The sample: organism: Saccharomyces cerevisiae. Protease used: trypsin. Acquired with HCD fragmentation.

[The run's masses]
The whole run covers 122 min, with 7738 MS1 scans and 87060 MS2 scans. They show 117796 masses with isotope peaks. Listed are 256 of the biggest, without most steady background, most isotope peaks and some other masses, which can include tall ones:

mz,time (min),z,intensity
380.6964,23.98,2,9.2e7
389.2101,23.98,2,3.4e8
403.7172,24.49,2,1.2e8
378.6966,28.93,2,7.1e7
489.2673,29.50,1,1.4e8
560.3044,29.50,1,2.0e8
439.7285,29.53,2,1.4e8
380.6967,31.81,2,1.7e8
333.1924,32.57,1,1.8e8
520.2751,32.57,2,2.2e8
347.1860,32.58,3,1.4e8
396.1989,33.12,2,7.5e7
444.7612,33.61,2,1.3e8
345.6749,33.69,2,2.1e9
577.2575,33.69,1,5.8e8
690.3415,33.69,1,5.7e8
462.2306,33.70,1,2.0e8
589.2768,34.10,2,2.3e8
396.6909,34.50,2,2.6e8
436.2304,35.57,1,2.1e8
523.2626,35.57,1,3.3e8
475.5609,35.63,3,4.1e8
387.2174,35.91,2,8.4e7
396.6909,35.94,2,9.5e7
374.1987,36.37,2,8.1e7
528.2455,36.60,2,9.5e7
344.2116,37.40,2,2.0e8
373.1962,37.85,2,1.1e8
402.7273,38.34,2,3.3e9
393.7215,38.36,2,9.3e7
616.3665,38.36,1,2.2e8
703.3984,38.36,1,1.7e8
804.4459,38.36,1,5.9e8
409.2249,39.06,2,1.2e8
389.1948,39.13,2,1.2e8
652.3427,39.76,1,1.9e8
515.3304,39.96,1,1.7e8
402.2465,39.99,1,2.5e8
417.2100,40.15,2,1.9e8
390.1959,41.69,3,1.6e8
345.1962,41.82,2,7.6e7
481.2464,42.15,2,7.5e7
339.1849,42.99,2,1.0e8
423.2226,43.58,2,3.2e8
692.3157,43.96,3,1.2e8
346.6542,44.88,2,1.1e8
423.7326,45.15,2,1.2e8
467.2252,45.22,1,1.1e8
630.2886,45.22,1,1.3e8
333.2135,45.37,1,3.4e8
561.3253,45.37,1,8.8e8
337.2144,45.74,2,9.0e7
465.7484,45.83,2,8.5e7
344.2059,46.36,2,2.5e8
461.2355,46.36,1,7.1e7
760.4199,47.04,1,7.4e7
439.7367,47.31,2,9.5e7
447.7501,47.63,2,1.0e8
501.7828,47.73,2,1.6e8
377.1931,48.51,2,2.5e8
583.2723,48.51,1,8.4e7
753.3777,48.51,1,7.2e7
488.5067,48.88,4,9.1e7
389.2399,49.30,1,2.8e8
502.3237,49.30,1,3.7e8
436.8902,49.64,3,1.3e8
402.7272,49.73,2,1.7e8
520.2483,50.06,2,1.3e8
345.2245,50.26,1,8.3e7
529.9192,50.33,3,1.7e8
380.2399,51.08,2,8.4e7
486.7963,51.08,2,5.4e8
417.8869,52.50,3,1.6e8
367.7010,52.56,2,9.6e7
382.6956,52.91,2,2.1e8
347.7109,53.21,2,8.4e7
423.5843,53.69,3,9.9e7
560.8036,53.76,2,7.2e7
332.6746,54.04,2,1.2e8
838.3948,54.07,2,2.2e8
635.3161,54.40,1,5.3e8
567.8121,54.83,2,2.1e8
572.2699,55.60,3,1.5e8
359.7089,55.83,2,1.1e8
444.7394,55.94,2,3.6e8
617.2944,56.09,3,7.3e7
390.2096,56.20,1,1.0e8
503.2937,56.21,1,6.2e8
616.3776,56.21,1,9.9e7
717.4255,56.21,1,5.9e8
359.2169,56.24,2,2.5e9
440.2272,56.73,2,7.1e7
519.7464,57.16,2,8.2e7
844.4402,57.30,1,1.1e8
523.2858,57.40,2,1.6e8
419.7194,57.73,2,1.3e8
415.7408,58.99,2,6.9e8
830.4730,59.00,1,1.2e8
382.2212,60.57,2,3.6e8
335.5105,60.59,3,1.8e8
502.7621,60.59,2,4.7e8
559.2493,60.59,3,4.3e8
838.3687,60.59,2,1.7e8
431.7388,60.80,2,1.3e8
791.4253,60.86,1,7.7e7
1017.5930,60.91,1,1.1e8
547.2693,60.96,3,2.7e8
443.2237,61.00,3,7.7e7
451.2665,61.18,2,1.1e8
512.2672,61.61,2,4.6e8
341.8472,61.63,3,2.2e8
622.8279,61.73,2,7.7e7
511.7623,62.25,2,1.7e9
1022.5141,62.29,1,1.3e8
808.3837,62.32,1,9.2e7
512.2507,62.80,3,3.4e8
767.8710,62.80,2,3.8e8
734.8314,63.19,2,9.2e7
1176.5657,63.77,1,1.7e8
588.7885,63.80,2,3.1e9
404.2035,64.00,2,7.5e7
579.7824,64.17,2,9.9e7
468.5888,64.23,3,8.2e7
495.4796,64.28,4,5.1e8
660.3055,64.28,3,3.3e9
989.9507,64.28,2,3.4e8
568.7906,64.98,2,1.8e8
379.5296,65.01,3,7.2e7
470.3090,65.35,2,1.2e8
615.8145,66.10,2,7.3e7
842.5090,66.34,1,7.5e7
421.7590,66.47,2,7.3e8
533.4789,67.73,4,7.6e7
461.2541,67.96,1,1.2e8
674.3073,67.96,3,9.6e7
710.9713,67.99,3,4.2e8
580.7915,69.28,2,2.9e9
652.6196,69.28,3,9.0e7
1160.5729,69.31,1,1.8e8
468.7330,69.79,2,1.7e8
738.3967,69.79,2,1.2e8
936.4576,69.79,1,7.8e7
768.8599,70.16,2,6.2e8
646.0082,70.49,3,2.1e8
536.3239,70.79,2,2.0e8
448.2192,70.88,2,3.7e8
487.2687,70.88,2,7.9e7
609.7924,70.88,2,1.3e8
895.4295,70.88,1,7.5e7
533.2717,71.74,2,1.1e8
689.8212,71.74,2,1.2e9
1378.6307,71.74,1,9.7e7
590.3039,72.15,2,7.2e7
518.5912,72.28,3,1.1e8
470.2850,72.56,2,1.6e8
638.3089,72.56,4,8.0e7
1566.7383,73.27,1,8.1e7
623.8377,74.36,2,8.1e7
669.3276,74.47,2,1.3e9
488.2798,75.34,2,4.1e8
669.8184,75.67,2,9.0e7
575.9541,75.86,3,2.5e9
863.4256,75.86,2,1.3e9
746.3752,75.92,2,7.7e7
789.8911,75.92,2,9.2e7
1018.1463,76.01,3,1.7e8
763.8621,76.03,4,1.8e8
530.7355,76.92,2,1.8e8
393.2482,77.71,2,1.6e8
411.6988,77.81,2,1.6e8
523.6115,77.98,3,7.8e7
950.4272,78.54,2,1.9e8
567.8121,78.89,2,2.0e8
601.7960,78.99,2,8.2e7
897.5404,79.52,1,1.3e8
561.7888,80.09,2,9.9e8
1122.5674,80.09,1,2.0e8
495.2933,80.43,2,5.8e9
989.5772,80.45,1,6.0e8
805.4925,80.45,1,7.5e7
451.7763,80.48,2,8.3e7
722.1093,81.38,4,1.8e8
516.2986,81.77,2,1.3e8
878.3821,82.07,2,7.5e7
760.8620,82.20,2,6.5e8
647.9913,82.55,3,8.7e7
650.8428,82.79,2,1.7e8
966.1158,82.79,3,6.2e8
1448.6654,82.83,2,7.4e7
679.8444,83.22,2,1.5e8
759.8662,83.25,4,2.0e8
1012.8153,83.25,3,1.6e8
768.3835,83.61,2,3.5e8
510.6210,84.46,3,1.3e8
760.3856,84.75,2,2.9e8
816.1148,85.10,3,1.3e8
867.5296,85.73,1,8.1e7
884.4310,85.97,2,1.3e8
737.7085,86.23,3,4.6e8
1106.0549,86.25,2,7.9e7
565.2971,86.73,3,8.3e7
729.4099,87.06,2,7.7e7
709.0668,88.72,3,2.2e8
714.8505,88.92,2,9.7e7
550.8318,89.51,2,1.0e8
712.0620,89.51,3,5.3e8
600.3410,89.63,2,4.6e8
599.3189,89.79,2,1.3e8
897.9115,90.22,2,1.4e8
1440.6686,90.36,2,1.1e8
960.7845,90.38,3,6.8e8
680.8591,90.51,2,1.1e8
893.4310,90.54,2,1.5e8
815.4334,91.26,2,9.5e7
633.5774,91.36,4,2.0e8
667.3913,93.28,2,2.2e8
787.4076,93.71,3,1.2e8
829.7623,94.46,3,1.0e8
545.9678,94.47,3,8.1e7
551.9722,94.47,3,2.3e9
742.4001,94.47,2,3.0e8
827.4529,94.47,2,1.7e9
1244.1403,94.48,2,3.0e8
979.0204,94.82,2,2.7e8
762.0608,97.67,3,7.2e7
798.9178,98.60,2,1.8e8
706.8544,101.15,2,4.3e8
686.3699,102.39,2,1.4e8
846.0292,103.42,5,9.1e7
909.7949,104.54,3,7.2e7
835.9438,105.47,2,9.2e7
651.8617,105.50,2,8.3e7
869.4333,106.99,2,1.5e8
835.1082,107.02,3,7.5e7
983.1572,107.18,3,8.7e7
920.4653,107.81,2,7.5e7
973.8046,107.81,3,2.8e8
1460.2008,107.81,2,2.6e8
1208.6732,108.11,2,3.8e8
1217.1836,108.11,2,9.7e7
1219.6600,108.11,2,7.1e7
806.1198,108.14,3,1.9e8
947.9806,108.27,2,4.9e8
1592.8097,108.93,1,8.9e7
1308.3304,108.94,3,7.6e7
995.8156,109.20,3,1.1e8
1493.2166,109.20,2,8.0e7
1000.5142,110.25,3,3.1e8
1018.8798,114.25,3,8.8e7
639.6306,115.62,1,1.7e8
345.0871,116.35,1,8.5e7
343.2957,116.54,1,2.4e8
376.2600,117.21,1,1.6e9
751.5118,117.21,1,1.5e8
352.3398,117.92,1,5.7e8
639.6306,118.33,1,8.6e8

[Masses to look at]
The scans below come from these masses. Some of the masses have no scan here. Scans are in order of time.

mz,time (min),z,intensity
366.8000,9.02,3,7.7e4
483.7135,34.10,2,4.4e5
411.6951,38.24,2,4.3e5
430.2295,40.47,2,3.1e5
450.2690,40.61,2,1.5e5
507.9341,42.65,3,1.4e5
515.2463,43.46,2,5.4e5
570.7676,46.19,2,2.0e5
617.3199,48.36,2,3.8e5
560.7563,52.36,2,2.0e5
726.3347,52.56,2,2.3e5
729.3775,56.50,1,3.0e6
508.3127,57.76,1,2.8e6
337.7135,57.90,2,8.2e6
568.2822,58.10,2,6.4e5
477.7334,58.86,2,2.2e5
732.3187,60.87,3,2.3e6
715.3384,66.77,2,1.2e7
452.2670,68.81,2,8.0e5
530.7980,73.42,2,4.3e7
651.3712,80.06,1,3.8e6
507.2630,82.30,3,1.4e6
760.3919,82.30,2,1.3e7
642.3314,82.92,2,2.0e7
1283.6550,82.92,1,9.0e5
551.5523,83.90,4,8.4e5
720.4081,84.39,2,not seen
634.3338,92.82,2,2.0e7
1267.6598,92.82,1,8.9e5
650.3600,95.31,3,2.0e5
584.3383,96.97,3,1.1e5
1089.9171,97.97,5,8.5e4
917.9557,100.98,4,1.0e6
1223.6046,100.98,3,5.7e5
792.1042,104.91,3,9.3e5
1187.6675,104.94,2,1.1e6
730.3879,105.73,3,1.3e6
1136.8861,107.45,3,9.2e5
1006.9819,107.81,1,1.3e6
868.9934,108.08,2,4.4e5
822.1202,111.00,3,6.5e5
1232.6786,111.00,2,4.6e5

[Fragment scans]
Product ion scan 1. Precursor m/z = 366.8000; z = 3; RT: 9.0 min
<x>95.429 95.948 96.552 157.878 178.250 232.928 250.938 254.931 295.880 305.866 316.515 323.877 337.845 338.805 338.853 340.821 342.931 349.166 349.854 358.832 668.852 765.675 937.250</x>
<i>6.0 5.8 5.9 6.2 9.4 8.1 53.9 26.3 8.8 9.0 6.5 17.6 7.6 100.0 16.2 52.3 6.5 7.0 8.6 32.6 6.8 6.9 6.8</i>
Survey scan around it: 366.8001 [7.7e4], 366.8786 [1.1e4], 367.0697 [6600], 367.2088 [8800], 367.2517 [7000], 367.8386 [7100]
Annotation: no ion series assigned
Proposed peptides: unidentified

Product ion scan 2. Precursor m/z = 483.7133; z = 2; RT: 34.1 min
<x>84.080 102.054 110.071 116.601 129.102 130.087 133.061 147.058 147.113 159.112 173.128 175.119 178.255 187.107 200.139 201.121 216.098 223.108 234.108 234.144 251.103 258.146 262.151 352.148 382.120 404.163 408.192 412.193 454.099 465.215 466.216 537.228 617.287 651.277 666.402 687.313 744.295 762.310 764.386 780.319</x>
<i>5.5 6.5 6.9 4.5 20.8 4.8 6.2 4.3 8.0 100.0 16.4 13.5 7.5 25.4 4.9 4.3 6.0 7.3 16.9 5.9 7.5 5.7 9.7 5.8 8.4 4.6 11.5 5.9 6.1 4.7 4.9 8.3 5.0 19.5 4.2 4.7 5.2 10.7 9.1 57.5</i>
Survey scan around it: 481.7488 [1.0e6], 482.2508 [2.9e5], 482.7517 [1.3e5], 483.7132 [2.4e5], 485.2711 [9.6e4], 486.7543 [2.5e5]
Annotation: y1 +K at 147.113; y2 +S at 234.144; y3 +C[+71.0371] at 408.192; y4 +E at 537.228; y5 +N at 651.277; y6 +E at 780.319; b2 +SV at 187.107; y1-H2O at 129.102; y1-NH3 at 130.087; y6-H2O at 762.310; a2 at 159.112; imm. K-NH3 at 84.080; imm. E at 102.054
Proposed peptides:
1. SVENEC[+71.0371]SK (prob. 0.90)

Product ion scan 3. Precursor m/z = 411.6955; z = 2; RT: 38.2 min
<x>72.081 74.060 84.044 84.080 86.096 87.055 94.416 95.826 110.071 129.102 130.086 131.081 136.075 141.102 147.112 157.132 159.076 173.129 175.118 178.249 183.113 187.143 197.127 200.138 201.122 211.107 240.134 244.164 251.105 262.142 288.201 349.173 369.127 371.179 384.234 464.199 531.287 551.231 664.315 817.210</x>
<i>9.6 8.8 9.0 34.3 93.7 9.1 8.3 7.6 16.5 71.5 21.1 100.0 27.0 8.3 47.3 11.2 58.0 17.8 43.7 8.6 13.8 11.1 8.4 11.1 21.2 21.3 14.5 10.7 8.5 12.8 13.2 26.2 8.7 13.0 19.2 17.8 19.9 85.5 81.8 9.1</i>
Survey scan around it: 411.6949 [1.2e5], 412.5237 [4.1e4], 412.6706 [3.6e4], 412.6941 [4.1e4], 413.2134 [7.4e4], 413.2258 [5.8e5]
Annotation: y1 +K at 147.112; y2 +D at 262.142; y3 +S at 349.173; y4 +D at 464.199; y5 +S at 551.231; y6 +L at 664.315; b2 +SA at 159.076; y1-H2O at 129.102; y1-NH3 at 130.086; a2 at 131.081; a3 at 244.164; LS-CO internal at 173.129; LS-H2O internal at 183.113; LS internal at 201.122; imm. K-NH3 at 84.080; imm. L/I at 86.096
Proposed peptides:
1. SALSDSDK (prob. 0.99)

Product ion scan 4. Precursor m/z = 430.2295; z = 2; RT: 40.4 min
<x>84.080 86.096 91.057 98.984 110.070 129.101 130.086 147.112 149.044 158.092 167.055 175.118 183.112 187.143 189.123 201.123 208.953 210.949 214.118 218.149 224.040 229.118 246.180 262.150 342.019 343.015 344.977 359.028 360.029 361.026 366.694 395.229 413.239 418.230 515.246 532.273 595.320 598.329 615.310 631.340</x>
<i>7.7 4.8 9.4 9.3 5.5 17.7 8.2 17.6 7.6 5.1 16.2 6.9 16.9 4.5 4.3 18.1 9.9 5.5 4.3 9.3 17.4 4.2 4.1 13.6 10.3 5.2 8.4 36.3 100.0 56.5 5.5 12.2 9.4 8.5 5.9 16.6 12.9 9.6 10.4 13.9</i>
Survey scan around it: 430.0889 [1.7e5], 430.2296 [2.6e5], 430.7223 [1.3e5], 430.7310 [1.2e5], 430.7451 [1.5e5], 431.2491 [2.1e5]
Annotation: y1 +K at 147.112; y2 +A at 218.149; y4 +AE at 418.230; y5 +N at 532.273; y6 +V at 631.340; b2 +EV at 229.118; y1-H2O at 129.101; y1-NH3 at 130.086; y5-NH3 at 515.246; a2 at 201.123; imm. K-NH3 at 84.080
Proposed peptides:
1. EVVNAEAK (prob. 0.99)

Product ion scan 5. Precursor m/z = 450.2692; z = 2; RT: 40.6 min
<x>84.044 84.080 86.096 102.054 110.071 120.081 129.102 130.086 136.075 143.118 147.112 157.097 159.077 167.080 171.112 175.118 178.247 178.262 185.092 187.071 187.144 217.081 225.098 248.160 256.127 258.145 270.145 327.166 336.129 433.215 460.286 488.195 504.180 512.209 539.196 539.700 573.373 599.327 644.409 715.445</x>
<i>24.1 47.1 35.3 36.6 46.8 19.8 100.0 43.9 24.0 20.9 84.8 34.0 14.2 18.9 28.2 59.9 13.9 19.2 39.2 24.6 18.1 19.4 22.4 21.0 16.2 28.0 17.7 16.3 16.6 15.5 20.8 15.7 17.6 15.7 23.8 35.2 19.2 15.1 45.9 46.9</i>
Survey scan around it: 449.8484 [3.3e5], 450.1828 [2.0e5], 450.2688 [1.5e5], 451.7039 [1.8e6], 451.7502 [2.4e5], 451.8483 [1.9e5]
Annotation: y1 +K at 147.112; y5 at 460.286; y6 +L at 573.373; y7 +A at 644.409; y8 +A at 715.445; b2 +[Acetyl]-AA at 185.092; b3 +A at 256.127; b4 +A at 327.166; y1-H2O at 129.102; y1-NH3 at 130.086; b2-H2O at 167.080; a2 at 157.097; imm. K-NH3 at 84.080; imm. L/I at 86.096
Proposed peptides:
1. [Acetyl]-AAAALAGGKK (prob. 0.75)
2. other (prob. 0.25)

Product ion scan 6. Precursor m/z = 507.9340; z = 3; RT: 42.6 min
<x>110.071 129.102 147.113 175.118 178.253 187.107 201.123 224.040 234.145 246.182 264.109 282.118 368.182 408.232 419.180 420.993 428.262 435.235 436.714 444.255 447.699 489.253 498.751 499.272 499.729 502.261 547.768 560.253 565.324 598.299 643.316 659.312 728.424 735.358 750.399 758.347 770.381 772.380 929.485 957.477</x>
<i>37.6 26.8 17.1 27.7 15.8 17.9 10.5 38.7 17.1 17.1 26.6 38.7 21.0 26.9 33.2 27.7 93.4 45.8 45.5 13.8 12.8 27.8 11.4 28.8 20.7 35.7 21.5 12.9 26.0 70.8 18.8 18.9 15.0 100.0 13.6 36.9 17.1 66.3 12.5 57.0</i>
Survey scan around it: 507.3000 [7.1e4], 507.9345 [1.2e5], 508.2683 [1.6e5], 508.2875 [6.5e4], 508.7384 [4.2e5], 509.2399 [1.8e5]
Annotation: y1 +R at 175.118; y4 +PVG at 428.262; y5 +H at 565.324; y7 +GQ at 750.399; b6 at 659.312; b7 +L at 772.380; b9 +GQ at 957.477; b10++ +H at 547.768; a9 at 929.485; prec-NH3+++ at 502.261; imm. H at 110.071
Proposed peptides:
1. RQTSEGLGQHPVGR (prob. 0.90)

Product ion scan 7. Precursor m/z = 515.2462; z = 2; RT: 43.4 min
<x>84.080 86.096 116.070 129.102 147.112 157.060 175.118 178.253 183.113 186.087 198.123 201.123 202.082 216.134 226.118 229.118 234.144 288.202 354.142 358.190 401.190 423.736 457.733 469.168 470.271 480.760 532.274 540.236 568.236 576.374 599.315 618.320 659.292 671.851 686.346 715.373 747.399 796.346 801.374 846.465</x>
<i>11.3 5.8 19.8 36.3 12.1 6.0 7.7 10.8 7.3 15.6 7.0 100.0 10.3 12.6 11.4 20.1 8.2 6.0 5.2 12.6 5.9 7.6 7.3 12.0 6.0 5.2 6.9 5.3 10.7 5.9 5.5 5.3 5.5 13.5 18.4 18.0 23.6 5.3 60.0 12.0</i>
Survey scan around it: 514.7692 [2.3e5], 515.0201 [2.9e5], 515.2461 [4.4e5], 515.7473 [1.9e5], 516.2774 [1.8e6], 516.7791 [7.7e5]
Annotation: y1 +K at 147.112; y2 +S at 234.144; y4 +HV at 470.271; y5 +E at 599.315; y6 +S at 686.346; y7 +D at 801.374; y7++ at 401.190; y8++ +L at 457.733; b2 +DL at 229.118; b7 at 796.346; y1-H2O at 129.102; y2-H2O at 216.134; a2 at 201.123; SEH internal at 354.142; DSEH internal at 469.168; imm. K-NH3 at 84.080; imm. L/I at 86.096
Proposed peptides:
1. DLDSEHVSK (prob. 0.99)

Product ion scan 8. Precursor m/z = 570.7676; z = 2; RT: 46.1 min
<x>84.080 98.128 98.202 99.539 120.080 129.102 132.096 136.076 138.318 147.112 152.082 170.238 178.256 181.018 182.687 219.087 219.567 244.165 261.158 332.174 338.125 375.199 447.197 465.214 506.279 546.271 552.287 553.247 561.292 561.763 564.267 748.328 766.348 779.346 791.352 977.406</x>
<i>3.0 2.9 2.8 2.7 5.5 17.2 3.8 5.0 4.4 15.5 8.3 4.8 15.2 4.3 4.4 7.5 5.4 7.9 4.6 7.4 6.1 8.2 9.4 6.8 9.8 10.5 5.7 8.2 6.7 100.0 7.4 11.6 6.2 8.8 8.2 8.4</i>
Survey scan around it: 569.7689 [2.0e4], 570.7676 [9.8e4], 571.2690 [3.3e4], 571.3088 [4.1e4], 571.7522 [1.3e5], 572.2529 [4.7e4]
Annotation: y1 +K at 147.112; y2 +N at 261.158; y3 +N at 375.199; y7 at 791.352; b4 at 465.214; b5 +V at 564.267; b7 +SD at 766.348; y1-H2O at 129.102; b2-H2O at 219.087; b3-H2O at 332.174; b4-H2O at 447.197; b5-H2O at 546.271; b7-H2O at 748.328; b9-NH3 at 977.406; a1 at 152.082; prec-H2O++ at 561.763; imm. K-NH3 at 84.080
Proposed peptides:
1. [Acetyl]-HGIDVSDNNK (prob. 0.85)
2. other (prob. 0.15)

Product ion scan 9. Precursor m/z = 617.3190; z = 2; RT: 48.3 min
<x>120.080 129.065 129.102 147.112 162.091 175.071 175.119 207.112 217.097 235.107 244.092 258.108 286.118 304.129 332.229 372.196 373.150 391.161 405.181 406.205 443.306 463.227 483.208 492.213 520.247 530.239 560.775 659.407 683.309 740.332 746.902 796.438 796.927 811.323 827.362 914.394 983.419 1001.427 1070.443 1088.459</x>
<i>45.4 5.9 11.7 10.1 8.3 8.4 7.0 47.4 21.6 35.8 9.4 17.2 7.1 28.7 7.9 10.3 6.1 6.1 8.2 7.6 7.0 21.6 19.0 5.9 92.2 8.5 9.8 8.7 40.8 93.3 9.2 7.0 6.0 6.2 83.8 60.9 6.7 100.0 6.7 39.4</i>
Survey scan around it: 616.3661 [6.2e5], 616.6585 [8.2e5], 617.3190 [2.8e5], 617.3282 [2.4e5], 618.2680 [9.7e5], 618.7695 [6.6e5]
Annotation: no ion series assigned
Proposed peptides: not identified
Some peaks fit a peptide that may have been co-isolated: FSSSSGYGGGSSR [z=2] - y1 at 175.119; b2 at 235.107; y4 at 406.205; y5 at 463.227; y6 at 520.247; y7 at 683.309; y8 at 740.332; y9 at 827.362; y10 at 914.394; y11 at 1001.427; y12 at 1088.459

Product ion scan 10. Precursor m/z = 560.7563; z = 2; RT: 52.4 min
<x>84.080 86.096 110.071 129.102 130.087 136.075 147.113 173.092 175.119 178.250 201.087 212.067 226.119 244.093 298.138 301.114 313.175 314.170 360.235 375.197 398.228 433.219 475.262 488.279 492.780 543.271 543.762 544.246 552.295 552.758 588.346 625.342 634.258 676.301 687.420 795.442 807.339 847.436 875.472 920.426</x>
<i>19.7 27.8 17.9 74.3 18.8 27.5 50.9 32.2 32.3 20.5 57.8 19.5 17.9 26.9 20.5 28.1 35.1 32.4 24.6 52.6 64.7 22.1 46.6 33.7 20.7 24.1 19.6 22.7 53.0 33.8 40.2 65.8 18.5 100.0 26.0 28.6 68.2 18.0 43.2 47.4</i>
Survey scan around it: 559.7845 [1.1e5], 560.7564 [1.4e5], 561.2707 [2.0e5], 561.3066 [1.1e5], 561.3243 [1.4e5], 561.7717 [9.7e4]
Annotation: y1 +R at 175.119; y4 +SGN at 433.219; y6 +DQ at 676.301; y7 +M at 807.339; y8 +L at 920.426; b2 +AE at 201.087; b3 +L at 314.170; y5-NH3 at 544.246; a2 at 173.092; imm. L/I at 86.096
Proposed peptides:
1. AELMDQSGNR (prob. 0.99)

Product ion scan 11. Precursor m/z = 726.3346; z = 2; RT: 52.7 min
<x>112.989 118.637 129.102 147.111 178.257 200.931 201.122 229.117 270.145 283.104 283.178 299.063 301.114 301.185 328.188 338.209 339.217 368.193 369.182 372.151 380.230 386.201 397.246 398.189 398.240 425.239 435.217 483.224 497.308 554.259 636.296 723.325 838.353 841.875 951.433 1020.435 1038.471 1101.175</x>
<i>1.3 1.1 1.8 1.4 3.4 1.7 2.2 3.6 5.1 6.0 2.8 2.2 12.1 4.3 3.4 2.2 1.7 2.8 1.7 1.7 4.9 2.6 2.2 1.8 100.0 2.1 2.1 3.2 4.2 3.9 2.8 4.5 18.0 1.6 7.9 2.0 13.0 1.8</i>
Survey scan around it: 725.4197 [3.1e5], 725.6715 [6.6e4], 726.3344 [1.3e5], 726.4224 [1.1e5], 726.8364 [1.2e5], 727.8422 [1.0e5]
Annotation: y1 +K at 147.111; y4 +NSS at 435.217; y7 +GSG at 636.296; y8 +S at 723.325; y9 +N[Deamidated] at 838.353; y10 +I at 951.433; y11 +S at 1038.471; b3 +EGN at 301.114; y1-H2O at 129.102; b3-H2O at 283.104; b5-H2O at 483.224
Proposed peptides:
1. EGNISIN[Deamidated]SGSGNSSK (prob. 0.99)

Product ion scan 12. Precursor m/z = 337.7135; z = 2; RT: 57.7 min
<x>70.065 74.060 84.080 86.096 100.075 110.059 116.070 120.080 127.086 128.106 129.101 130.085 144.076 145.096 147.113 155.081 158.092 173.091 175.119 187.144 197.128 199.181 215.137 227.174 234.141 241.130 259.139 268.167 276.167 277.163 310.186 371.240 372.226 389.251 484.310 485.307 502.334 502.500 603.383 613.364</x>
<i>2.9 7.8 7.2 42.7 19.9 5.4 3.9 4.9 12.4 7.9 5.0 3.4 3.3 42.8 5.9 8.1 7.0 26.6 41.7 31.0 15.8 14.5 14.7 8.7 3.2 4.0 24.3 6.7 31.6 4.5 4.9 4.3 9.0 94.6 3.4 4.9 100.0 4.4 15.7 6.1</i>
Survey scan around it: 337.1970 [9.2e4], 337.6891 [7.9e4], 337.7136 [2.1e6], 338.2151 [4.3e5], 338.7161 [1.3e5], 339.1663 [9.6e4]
Annotation: no ion series assigned
Proposed peptides: not identified

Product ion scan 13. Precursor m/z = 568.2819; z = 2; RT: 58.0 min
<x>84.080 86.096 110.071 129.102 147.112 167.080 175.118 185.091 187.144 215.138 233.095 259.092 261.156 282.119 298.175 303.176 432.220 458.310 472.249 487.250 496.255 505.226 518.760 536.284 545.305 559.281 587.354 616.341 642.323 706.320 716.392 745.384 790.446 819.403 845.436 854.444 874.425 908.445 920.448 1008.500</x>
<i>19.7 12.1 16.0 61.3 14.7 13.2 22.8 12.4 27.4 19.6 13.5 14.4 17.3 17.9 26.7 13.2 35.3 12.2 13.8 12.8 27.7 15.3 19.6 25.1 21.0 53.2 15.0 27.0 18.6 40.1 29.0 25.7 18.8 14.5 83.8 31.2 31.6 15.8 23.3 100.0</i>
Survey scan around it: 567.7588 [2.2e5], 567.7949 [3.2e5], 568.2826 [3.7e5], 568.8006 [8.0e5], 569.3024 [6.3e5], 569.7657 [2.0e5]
Annotation: y1 +K at 147.112; y2 +N at 261.156; y7 at 854.444; y8++ +H at 496.255; b3 +SGH at 282.119; y1-H2O at 129.102; y7-CH4SO at 790.446; y8-H2O++ at 487.250; prec-CH4SO++ at 536.284; prec-H2O++ at 559.281; imm. K-NH3 at 84.080; imm. L/I at 86.096; imm. H at 110.071
Proposed peptides:
1. SGHSFIM[Oxidation]VNK (prob. 0.65)
2. other (prob. 0.35)

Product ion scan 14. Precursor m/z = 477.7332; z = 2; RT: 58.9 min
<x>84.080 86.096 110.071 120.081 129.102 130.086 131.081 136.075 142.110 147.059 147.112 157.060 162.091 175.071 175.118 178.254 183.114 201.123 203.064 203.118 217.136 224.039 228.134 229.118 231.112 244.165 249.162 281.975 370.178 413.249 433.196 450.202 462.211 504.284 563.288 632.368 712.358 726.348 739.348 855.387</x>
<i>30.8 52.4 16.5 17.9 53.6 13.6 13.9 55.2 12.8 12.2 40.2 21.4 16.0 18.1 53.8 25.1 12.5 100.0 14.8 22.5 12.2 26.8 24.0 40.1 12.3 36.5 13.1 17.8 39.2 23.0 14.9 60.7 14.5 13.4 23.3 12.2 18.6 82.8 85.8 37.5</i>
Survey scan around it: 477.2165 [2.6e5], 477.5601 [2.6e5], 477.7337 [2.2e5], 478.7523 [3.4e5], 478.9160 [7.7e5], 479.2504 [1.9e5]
Annotation: y1 +K at 147.112; y3 +C[+71.0371]E at 450.202; y4 +I at 563.288; y5 +Y at 726.348; y6 +E at 855.387; b2 +VE at 229.118; y1-H2O at 129.102; y1-NH3 at 130.086; a2 at 201.123; imm. K-NH3 at 84.080; imm. L/I at 86.096; imm. Y at 136.075
Proposed peptides:
1. VEYIC[+71.0371]EK (prob. 0.90)

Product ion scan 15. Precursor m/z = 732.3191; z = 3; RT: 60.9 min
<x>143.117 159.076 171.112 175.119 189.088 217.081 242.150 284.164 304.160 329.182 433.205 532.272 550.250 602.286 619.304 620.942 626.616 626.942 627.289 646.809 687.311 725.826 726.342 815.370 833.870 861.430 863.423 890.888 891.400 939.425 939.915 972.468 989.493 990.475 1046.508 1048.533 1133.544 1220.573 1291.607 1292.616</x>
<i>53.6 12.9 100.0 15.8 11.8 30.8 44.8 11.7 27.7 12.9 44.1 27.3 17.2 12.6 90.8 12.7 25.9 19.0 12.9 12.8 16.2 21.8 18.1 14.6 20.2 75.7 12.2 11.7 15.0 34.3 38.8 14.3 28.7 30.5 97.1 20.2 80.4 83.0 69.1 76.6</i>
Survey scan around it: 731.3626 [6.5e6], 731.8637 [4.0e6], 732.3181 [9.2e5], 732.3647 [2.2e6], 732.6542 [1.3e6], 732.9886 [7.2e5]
Annotation: y1 +R at 175.119; y4 +C[+71.0371]NS at 550.250; y5 +H at 687.311; y6 +Q at 815.370; y12++ at 725.826; y14++ +SE at 833.870; y15++ +N at 890.888; y16++ +P at 939.425; y16+++ at 626.616; b2 +SE at 217.081; a2 at 189.088
Proposed peptides:
1. SETPNSEFSSNSLQHC[+71.0371]NSR (prob. 0.90)

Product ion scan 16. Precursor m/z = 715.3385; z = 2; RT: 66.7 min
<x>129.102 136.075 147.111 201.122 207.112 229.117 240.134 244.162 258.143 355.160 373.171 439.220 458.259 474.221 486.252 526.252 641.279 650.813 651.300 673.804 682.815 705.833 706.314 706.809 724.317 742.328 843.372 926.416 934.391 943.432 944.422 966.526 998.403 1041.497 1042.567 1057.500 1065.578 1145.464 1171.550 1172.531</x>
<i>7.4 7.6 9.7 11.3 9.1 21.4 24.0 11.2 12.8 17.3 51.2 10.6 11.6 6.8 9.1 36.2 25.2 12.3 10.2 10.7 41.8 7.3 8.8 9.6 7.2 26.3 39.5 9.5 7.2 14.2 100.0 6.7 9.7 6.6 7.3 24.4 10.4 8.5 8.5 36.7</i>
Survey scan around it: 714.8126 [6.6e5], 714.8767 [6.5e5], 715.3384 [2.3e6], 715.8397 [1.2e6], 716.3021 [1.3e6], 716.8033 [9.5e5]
Annotation: no ion series assigned
Proposed peptides: unidentified

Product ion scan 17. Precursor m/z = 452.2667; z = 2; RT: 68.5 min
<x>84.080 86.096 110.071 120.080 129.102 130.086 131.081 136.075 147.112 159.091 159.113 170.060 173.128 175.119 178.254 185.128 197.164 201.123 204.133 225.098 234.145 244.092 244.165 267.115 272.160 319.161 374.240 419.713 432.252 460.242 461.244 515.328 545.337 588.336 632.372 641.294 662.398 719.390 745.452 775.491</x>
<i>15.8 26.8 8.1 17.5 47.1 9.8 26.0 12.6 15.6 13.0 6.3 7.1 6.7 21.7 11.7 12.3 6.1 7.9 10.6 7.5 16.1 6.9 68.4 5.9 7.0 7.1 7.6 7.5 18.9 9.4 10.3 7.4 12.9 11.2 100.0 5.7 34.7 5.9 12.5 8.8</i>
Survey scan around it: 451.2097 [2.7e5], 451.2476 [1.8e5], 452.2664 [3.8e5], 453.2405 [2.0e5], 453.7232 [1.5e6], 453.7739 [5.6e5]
Annotation: y1 +R at 175.119; y4 +VAS at 432.252; y5 +I at 545.337; y6 +S at 632.372; y7 +L at 745.452; b3 +TGL at 272.160; a2 at 131.081; a3 at 244.165; LS-CO internal at 173.128; LS internal at 201.123; imm. L/I at 86.096
Proposed peptides:
1. TGLSIVASR (prob. 0.90)
2. TEKLERK (prob. 0.05)
More than one sequence is compatible with the scan.

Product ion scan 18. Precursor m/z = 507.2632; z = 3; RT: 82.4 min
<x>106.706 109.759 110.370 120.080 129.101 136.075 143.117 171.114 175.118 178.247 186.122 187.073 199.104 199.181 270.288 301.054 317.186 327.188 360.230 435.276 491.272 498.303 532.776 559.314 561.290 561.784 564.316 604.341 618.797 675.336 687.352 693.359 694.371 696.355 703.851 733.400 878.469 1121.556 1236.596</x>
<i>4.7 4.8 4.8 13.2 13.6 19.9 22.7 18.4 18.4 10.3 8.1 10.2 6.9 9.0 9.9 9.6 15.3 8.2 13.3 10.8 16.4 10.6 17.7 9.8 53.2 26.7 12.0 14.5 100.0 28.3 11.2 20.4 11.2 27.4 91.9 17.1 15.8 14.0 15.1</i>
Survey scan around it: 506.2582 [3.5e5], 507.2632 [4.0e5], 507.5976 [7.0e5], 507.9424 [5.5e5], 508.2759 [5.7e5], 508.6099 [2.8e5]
Annotation: y1 +R at 175.118; y3 +LF at 435.276; y4 +E at 564.316; y5 +E at 693.359; y7 +GK at 878.469; y9++ +GE at 532.776; y10 +G at 1121.556; y10++ at 561.290; y11 +D at 1236.596; y11++ at 618.797; y12++ +I at 675.336; y13++ +G at 703.851; b2 +LG at 171.114; a2 at 143.117; GE internal at 187.073; imm. F at 120.080
Proposed peptides:
1. LGIDGGEGKEELFR (prob. 0.99)

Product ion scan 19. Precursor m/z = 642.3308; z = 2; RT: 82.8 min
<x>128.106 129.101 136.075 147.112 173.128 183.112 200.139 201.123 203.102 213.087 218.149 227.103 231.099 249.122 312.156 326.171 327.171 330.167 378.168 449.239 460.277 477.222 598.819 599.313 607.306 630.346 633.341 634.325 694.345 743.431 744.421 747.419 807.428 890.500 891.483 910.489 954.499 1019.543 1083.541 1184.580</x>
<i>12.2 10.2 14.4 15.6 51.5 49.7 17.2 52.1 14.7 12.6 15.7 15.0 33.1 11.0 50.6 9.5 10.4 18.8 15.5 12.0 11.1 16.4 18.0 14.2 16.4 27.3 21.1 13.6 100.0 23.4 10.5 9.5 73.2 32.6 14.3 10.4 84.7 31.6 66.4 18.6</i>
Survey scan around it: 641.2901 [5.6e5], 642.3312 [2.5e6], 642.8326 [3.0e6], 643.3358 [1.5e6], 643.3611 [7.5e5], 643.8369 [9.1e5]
Annotation: y1 +K at 147.112; y2 +A at 218.149; y4 +EL at 460.277; y5 +M[Oxidation] at 607.306; y6 +S at 694.345; y7 +L at 807.428; y8 +F at 954.499; y9 +E at 1083.541; y10 +T at 1184.580; b2 +VT at 201.123; b3 +E at 330.167; y1-H2O at 129.101; y2-H2O at 200.139; y6-CH4SO at 630.346; y7-CH4SO at 743.431; y8-CH4SO at 890.500; y9-CH4SO at 1019.543; b2-H2O at 183.112; b3-H2O at 312.156; a2 at 173.128; TE-CO internal at 203.102; TE-H2O internal at 213.087; TE internal at 231.099; TEF internal at 378.168
Proposed peptides:
1. VTEFLSM[Oxidation]ELAK (prob. 0.99)

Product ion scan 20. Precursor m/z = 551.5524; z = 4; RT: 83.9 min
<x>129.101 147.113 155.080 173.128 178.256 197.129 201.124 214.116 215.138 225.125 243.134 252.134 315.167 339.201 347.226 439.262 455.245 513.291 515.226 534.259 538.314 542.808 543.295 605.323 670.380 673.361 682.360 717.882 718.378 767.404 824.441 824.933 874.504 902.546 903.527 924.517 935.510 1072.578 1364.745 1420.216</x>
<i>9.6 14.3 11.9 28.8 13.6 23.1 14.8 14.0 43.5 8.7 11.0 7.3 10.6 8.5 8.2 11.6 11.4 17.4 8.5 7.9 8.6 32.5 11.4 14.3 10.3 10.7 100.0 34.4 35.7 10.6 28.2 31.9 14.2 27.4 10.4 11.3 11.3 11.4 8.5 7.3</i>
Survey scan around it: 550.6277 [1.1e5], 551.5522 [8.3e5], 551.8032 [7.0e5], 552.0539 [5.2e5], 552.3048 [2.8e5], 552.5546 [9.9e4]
Annotation: y1 +K at 147.113; y3 +TV at 347.226; y8 at 935.510; y9 +H at 1072.578; y10++ +H at 605.323; y12++ +PG at 682.360; y12+++ at 455.245; y13++ +A at 717.882; y14++ +V at 767.404; y15++ +N at 824.441; b2 +EI at 243.134; b6 at 670.380; y1-H2O at 129.101; y12-H2O++ at 673.361; b2-H2O at 225.125; b4-H2O at 439.262; b5-H2O at 538.314; a2 at 215.138; PG internal at 155.080; TV-CO internal at 173.128; TV internal at 201.124; VN internal at 214.116; TVN internal at 315.167; y13++ 13C at 718.378
Proposed peptides:
1. EIITVNVAPGHHFNDVITVK (prob. 0.99)

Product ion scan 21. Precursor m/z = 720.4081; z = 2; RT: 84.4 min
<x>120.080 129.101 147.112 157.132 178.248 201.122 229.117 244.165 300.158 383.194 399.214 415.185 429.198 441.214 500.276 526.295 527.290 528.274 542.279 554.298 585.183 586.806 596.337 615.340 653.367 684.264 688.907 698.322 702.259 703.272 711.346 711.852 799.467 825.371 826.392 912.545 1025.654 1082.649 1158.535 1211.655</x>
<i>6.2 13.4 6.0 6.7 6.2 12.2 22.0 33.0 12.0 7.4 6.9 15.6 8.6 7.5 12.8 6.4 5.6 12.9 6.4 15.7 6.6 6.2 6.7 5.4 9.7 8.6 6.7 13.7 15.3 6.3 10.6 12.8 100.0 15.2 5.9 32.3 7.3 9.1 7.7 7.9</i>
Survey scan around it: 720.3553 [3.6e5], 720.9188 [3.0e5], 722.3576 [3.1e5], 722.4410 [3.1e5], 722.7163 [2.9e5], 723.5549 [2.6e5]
Annotation: y1 +K at 147.112; y9 at 799.467; y10 +L at 912.545; y11 +I at 1025.654; y12 +G at 1082.649; b2 +VE at 229.117; b4 +EG at 415.185; b5 +I at 528.274; y1-H2O at 129.101; a2 at 201.122; EGI internal at 300.158; EEGI internal at 429.198
Proposed peptides:
1. VEEGILPGGGTALVK (prob. 0.90)

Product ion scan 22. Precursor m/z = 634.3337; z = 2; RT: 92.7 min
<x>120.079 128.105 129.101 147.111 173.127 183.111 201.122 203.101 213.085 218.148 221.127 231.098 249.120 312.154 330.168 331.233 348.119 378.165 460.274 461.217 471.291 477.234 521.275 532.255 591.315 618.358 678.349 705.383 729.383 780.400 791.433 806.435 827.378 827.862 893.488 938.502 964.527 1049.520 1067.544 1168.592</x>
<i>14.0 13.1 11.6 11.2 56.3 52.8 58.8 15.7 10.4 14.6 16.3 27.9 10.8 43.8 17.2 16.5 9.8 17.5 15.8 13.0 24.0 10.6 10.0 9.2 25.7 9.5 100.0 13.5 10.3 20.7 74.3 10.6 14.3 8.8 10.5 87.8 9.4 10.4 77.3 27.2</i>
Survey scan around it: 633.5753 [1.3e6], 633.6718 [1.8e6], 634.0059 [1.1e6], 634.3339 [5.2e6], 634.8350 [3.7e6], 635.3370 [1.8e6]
Compared with scan 19, the neutral mass is about 15.99 Da lighter. Shared peaks include scan 19's b2, b3, y1, y2 and y4. Moved by the same mass: that scan's y5 to 591.315, y6 to 678.349, y7 to 791.433, y8 to 938.502, y9 to 1067.544.
Annotation: y1 +K at 147.111; y2 +A at 218.148; y3 +L at 331.233; y4 +E at 460.274; y5 +M at 591.315; y6 +S at 678.349; y7 +L at 791.433; y8 +F at 938.502; y9 +E at 1067.544; y10 +T at 1168.592; b2 +VT at 201.122; b3 +E at 330.168; b4 +F at 477.234; y1-H2O at 129.101; y9-H2O at 1049.520; b2-H2O at 183.111; b3-H2O at 312.154; a2 at 173.127; TE-CO internal at 203.101; TE-H2O internal at 213.085; TE internal at 231.098; SME internal at 348.119; TEF internal at 378.165; imm. F at 120.079
Proposed peptides:
1. VTEFLSMELAK (prob. 0.99)

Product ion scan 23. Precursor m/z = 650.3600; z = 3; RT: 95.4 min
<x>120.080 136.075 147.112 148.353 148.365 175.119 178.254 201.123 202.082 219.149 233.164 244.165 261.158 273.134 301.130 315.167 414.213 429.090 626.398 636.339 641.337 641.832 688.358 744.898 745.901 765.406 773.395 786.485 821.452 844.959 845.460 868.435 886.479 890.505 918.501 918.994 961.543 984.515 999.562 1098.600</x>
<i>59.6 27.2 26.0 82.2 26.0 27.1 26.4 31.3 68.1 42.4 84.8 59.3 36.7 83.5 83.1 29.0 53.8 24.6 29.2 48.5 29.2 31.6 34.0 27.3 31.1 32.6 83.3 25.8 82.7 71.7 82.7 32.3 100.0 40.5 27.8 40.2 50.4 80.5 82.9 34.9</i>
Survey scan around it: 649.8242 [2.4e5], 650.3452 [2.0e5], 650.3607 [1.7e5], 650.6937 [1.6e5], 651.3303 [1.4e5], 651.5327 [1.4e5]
Annotation: y1 +R at 175.119; y5 at 626.398; y7 +YT at 890.505; y8 +A at 961.543; y9 +H at 1098.600; y11++ +YN at 688.358; y12++ +I at 744.898; y14++ +SI at 844.959; y15++ +F at 918.501; b2 +IF at 261.158; a2 at 233.164; imm. F at 120.080; imm. Y at 136.075; y14++ 13C at 845.460
Proposed peptides:
1. IFSIIYNHAYTPQLIR (prob. 0.99)

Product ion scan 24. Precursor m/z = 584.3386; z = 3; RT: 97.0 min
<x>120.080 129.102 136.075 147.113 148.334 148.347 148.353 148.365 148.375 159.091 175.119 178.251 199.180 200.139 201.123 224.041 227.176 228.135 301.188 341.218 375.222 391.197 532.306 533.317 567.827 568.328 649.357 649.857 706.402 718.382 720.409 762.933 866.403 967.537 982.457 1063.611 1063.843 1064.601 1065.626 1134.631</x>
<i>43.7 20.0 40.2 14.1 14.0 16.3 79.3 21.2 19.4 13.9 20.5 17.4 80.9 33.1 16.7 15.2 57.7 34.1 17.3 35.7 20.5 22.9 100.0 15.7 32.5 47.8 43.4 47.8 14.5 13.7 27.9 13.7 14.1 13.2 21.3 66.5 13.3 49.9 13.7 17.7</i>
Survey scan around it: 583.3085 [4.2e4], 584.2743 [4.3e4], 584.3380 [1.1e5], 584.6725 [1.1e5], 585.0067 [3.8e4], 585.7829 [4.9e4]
Annotation: y1 +R at 175.119; y6 at 720.409; y9 +PVF at 1063.611; y9++ at 532.306; y10 +A at 1134.631; y10++ at 567.827; y11++ +Y at 649.357; y13++ +NL at 762.933; b2 +LL at 227.176; b3 +N at 341.218; a2 at 199.180; LN-CO internal at 200.139; LN internal at 228.135; NLY internal at 391.197; imm. F at 120.080; imm. Y at 136.075; y11++ 13C at 649.857
Proposed peptides:
1. LLNLYAPVFHPTPLR (prob. 0.99)

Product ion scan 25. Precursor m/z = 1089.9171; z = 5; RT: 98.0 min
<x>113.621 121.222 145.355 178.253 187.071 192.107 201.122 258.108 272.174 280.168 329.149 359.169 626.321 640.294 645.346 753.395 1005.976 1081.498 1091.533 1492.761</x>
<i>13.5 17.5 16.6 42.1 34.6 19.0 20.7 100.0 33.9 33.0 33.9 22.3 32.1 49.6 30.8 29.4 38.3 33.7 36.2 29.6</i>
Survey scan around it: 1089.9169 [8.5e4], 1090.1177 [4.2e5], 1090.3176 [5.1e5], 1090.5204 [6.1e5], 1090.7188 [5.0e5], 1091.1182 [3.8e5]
Annotation: no ion series assigned
Proposed peptides: unidentified

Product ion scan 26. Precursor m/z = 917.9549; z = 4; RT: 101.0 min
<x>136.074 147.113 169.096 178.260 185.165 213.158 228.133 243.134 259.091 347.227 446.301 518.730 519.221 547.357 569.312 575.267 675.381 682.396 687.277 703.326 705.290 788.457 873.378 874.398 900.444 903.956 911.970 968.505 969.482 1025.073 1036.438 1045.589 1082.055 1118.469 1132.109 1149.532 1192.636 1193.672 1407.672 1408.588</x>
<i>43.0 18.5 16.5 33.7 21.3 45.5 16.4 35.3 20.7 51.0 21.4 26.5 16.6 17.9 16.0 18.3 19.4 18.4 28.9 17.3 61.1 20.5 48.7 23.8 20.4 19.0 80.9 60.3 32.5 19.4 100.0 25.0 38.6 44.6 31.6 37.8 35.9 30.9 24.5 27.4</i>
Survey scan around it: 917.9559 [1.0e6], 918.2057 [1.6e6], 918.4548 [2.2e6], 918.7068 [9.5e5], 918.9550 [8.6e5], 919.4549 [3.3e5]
Annotation: y1 +K at 147.113; y3 +SI at 347.227; y4 +V at 446.301; y9 at 1045.589; y10 +F at 1192.636; y16++ at 911.970; y17++ +I at 968.505; y19++ +NL at 1082.055; b6 at 705.290; b8 +PA at 873.378; b9 +Y at 1036.438; b9++ at 518.730; b10 +I at 1149.532; b10++ at 575.267; b6-H2O at 687.277; PA internal at 169.096; NL internal at 228.133; IE internal at 243.134; EE internal at 259.091; imm. Y at 136.074
Proposed peptides:
1. TYHSSEPAYIEEVNLIGDESNKFQELQTVSIK (prob. 0.90)

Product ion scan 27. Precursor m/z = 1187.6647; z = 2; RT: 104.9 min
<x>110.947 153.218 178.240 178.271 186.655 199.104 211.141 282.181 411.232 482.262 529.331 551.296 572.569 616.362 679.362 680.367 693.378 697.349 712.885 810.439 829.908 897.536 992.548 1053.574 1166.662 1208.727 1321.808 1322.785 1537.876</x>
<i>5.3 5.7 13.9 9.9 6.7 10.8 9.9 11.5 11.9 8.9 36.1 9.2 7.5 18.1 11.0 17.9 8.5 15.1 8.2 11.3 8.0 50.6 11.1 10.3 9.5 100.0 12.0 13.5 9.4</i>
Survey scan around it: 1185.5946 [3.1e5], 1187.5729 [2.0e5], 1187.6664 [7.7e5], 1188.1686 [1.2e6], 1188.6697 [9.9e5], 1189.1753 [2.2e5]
Annotation: y5 at 529.331; y6 +S at 616.362; y9 +PAL at 897.536; y12 +PTI at 1208.727; y13 +I at 1321.808; PL internal at 211.141; PLA internal at 282.181; PLAEA internal at 482.262
Proposed peptides:
1. SAPTPLAEASQIPTIPALSPLTAK (prob. 0.60)
2. other (prob. 0.40)

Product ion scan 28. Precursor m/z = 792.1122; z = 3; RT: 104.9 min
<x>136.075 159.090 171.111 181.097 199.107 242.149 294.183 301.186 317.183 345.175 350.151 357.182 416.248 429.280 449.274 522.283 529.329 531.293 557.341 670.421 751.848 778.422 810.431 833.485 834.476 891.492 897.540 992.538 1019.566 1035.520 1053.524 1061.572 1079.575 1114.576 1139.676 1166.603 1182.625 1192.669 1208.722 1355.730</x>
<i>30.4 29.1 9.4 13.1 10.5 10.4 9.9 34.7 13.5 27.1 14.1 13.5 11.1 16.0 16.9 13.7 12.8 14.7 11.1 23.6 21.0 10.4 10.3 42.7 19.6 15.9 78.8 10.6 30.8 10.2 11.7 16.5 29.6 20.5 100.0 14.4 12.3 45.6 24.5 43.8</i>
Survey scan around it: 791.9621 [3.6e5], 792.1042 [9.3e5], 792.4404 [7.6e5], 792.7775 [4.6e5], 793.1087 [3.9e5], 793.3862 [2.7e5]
Annotation: y5 at 529.329; y9 at 897.540; y9++ at 449.274; y12 +PTI at 1208.722; b4 at 357.182; b11 at 1053.524; b12 +I at 1166.603; y3-H2O at 301.186; b11-H2O at 1035.520
Proposed peptides:
1. SAPTPLAEASQIPTIPALSPLTAK (prob. 0.60)
2. other (prob. 0.40)

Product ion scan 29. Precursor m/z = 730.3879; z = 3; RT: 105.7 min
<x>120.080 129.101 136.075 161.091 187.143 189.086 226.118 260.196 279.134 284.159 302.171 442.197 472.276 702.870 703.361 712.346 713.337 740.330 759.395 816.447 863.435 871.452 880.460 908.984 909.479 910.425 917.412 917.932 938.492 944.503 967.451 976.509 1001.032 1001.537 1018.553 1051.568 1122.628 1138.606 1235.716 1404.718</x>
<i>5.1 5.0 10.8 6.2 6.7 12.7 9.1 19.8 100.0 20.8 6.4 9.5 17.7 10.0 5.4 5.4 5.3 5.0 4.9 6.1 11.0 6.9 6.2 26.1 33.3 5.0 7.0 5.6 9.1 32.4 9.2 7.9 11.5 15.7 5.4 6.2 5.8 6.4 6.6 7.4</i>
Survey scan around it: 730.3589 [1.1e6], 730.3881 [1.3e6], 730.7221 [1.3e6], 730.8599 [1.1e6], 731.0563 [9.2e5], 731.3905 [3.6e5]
Annotation: y2 +LK at 260.196; y4 +PD at 472.276; y7 +DIY at 863.435; y9 +FK at 1138.606; y11 +HE at 1404.718; y11++ at 702.870; y12++ +I at 759.395; y14++ +EL at 880.460; y15++ +G at 908.984; y16++ +A at 944.503; y17++ +I at 1001.032; y18++ +T at 1051.568; b2 +ST at 189.086; b3 +I at 302.171; y1-H2O at 129.101; y14-H2O++ at 871.452; b3-H2O at 284.159; a2 at 161.091; imm. F at 120.080; imm. Y at 136.075; y15++ 13C at 909.479; y17++ 13C at 1001.537
Proposed peptides:
1. STIAGELIHEFKDIYPDLK (prob. 0.99)

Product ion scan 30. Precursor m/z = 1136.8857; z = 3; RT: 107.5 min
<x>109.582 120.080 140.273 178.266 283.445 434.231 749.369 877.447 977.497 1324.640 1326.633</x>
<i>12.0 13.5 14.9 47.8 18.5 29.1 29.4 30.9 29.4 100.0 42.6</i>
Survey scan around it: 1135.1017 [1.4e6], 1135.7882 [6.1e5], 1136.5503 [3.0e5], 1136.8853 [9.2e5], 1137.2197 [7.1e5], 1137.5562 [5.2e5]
Annotation: y4 at 434.231; y8 at 877.447; y12 at 1324.640; b7 at 749.369; imm. F at 120.080
Proposed peptides:
1. VMQTAAFSLAEVSYATGENIGYQVQESVSTAR selected as M+1 (prob. 0.60)
2. other (prob. 0.40)

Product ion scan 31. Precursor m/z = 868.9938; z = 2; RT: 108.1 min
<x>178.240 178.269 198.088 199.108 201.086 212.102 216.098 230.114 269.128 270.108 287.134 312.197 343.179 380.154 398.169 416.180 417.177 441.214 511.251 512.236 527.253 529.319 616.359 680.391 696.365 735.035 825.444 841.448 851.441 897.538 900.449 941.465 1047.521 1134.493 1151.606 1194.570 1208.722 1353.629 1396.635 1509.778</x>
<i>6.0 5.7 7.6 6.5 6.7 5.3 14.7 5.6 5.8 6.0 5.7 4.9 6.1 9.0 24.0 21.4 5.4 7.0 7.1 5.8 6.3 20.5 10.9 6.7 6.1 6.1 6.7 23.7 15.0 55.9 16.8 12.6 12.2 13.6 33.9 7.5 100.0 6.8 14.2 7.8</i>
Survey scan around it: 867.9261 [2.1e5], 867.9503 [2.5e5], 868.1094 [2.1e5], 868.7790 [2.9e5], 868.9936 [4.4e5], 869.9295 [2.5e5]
Annotation: y6 at 616.359; y9 +PAL at 897.538; y12 +PTI at 1208.722; b2 +EA at 201.086; b4 +SQ at 416.180; b3-H2O at 270.108; b4-H2O at 398.169; b5-H2O at 511.251; b5-NH3 at 512.236; SQ-H2O internal at 198.088; PT internal at 199.108; SQ internal at 216.098; ASQ internal at 287.134
Proposed peptides:
1. EASQIPTIPALSPLTAK (prob. 0.90)

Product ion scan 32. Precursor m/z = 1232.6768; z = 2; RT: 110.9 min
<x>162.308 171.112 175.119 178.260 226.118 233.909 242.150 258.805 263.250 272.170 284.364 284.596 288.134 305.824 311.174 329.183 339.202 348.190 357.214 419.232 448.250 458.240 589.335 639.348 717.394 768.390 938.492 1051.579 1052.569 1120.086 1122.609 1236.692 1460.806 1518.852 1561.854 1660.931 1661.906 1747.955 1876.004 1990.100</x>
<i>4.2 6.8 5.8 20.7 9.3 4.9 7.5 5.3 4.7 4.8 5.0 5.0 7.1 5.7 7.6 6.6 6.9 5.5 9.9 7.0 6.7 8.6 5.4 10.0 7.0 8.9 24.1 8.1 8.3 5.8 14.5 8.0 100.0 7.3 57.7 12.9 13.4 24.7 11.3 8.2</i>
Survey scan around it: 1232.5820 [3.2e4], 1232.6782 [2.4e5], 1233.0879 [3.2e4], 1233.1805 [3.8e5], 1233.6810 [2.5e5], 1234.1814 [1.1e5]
Annotation: y1 +R at 175.119; y5 at 639.348; y6 +E at 768.390; y8 +GL at 938.492; y9 +L at 1051.579; y10 +A at 1122.609; y13 +PQL at 1460.806; y14 +T at 1561.854; y15 +V at 1660.931; y16 +S at 1747.955; y17 +Q at 1876.004; b2 +AV at 171.112; b3 +A at 242.150; b4 +S at 329.183; b6 +FL at 589.335; b7 +Q at 717.394; b4-H2O at 311.174; b5-H2O at 458.240; PQ internal at 226.118; PQL internal at 339.202; SFL internal at 348.190; ASFL internal at 419.232
Proposed peptides:
1. AVASFLQSVTPQLALGLETLYSR (prob. 0.99)

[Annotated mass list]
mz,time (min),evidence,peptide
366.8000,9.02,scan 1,unknown
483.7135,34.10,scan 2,SVENEC[+71.0371]SK
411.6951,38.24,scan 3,SALSDSDK
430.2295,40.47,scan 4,EVVNAEAK
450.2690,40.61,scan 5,[Acetyl]-AAAALAGGKK (uncertain)
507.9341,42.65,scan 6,RQTSEGLGQHPVGR
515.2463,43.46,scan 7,DLDSEHVSK
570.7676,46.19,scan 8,[Acetyl]-HGIDVSDNNK
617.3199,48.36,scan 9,unknown
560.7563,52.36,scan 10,AELMDQSGNR
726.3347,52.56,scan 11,EGNISIN[Deamidated]SGSGNSSK
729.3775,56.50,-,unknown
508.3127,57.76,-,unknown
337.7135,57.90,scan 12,unknown
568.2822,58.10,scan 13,SGHSFIM[Oxidation]VNK (uncertain)
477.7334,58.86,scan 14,VEYIC[+71.0371]EK
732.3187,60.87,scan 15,SETPNSEFSSNSLQHC[+71.0371]NSR
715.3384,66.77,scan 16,unknown
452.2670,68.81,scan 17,TGLSIVASR
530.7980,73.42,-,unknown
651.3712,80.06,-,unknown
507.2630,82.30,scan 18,LGIDGGEGKEELFR
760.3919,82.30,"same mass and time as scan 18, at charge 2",LGIDGGEGKEELFR
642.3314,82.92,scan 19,VTEFLSM[Oxidation]ELAK
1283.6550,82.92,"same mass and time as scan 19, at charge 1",VTEFLSM[Oxidation]ELAK
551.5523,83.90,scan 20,EIITVNVAPGHHFNDVITVK
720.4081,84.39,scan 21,VEEGILPGGGTALVK
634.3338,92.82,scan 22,VTEFLSMELAK
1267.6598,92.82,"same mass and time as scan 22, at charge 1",VTEFLSMELAK
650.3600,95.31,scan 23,IFSIIYNHAYTPQLIR
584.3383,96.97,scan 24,LLNLYAPVFHPTPLR
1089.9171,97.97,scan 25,unknown
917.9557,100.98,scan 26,TYHSSEPAYIEEVNLIGDESNKFQELQTVSIK
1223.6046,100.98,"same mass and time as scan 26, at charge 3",TYHSSEPAYIEEVNLIGDESNKFQELQTVSIK
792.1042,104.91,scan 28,SAPTPLAEASQIPTIPALSPLTAK (uncertain)
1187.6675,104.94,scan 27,SAPTPLAEASQIPTIPALSPLTAK (uncertain)
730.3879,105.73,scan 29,STIAGELIHEFKDIYPDLK
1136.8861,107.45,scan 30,VMQTAAFSLAEVSYATGENIGYQVQESVSTAR selected as M+1 (uncertain)
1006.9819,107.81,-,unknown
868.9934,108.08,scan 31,EASQIPTIPALSPLTAK
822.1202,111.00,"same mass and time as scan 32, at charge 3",AVASFLQSVTPQLALGLETLYSR
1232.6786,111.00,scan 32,AVASFLQSVTPQLALGLETLYSR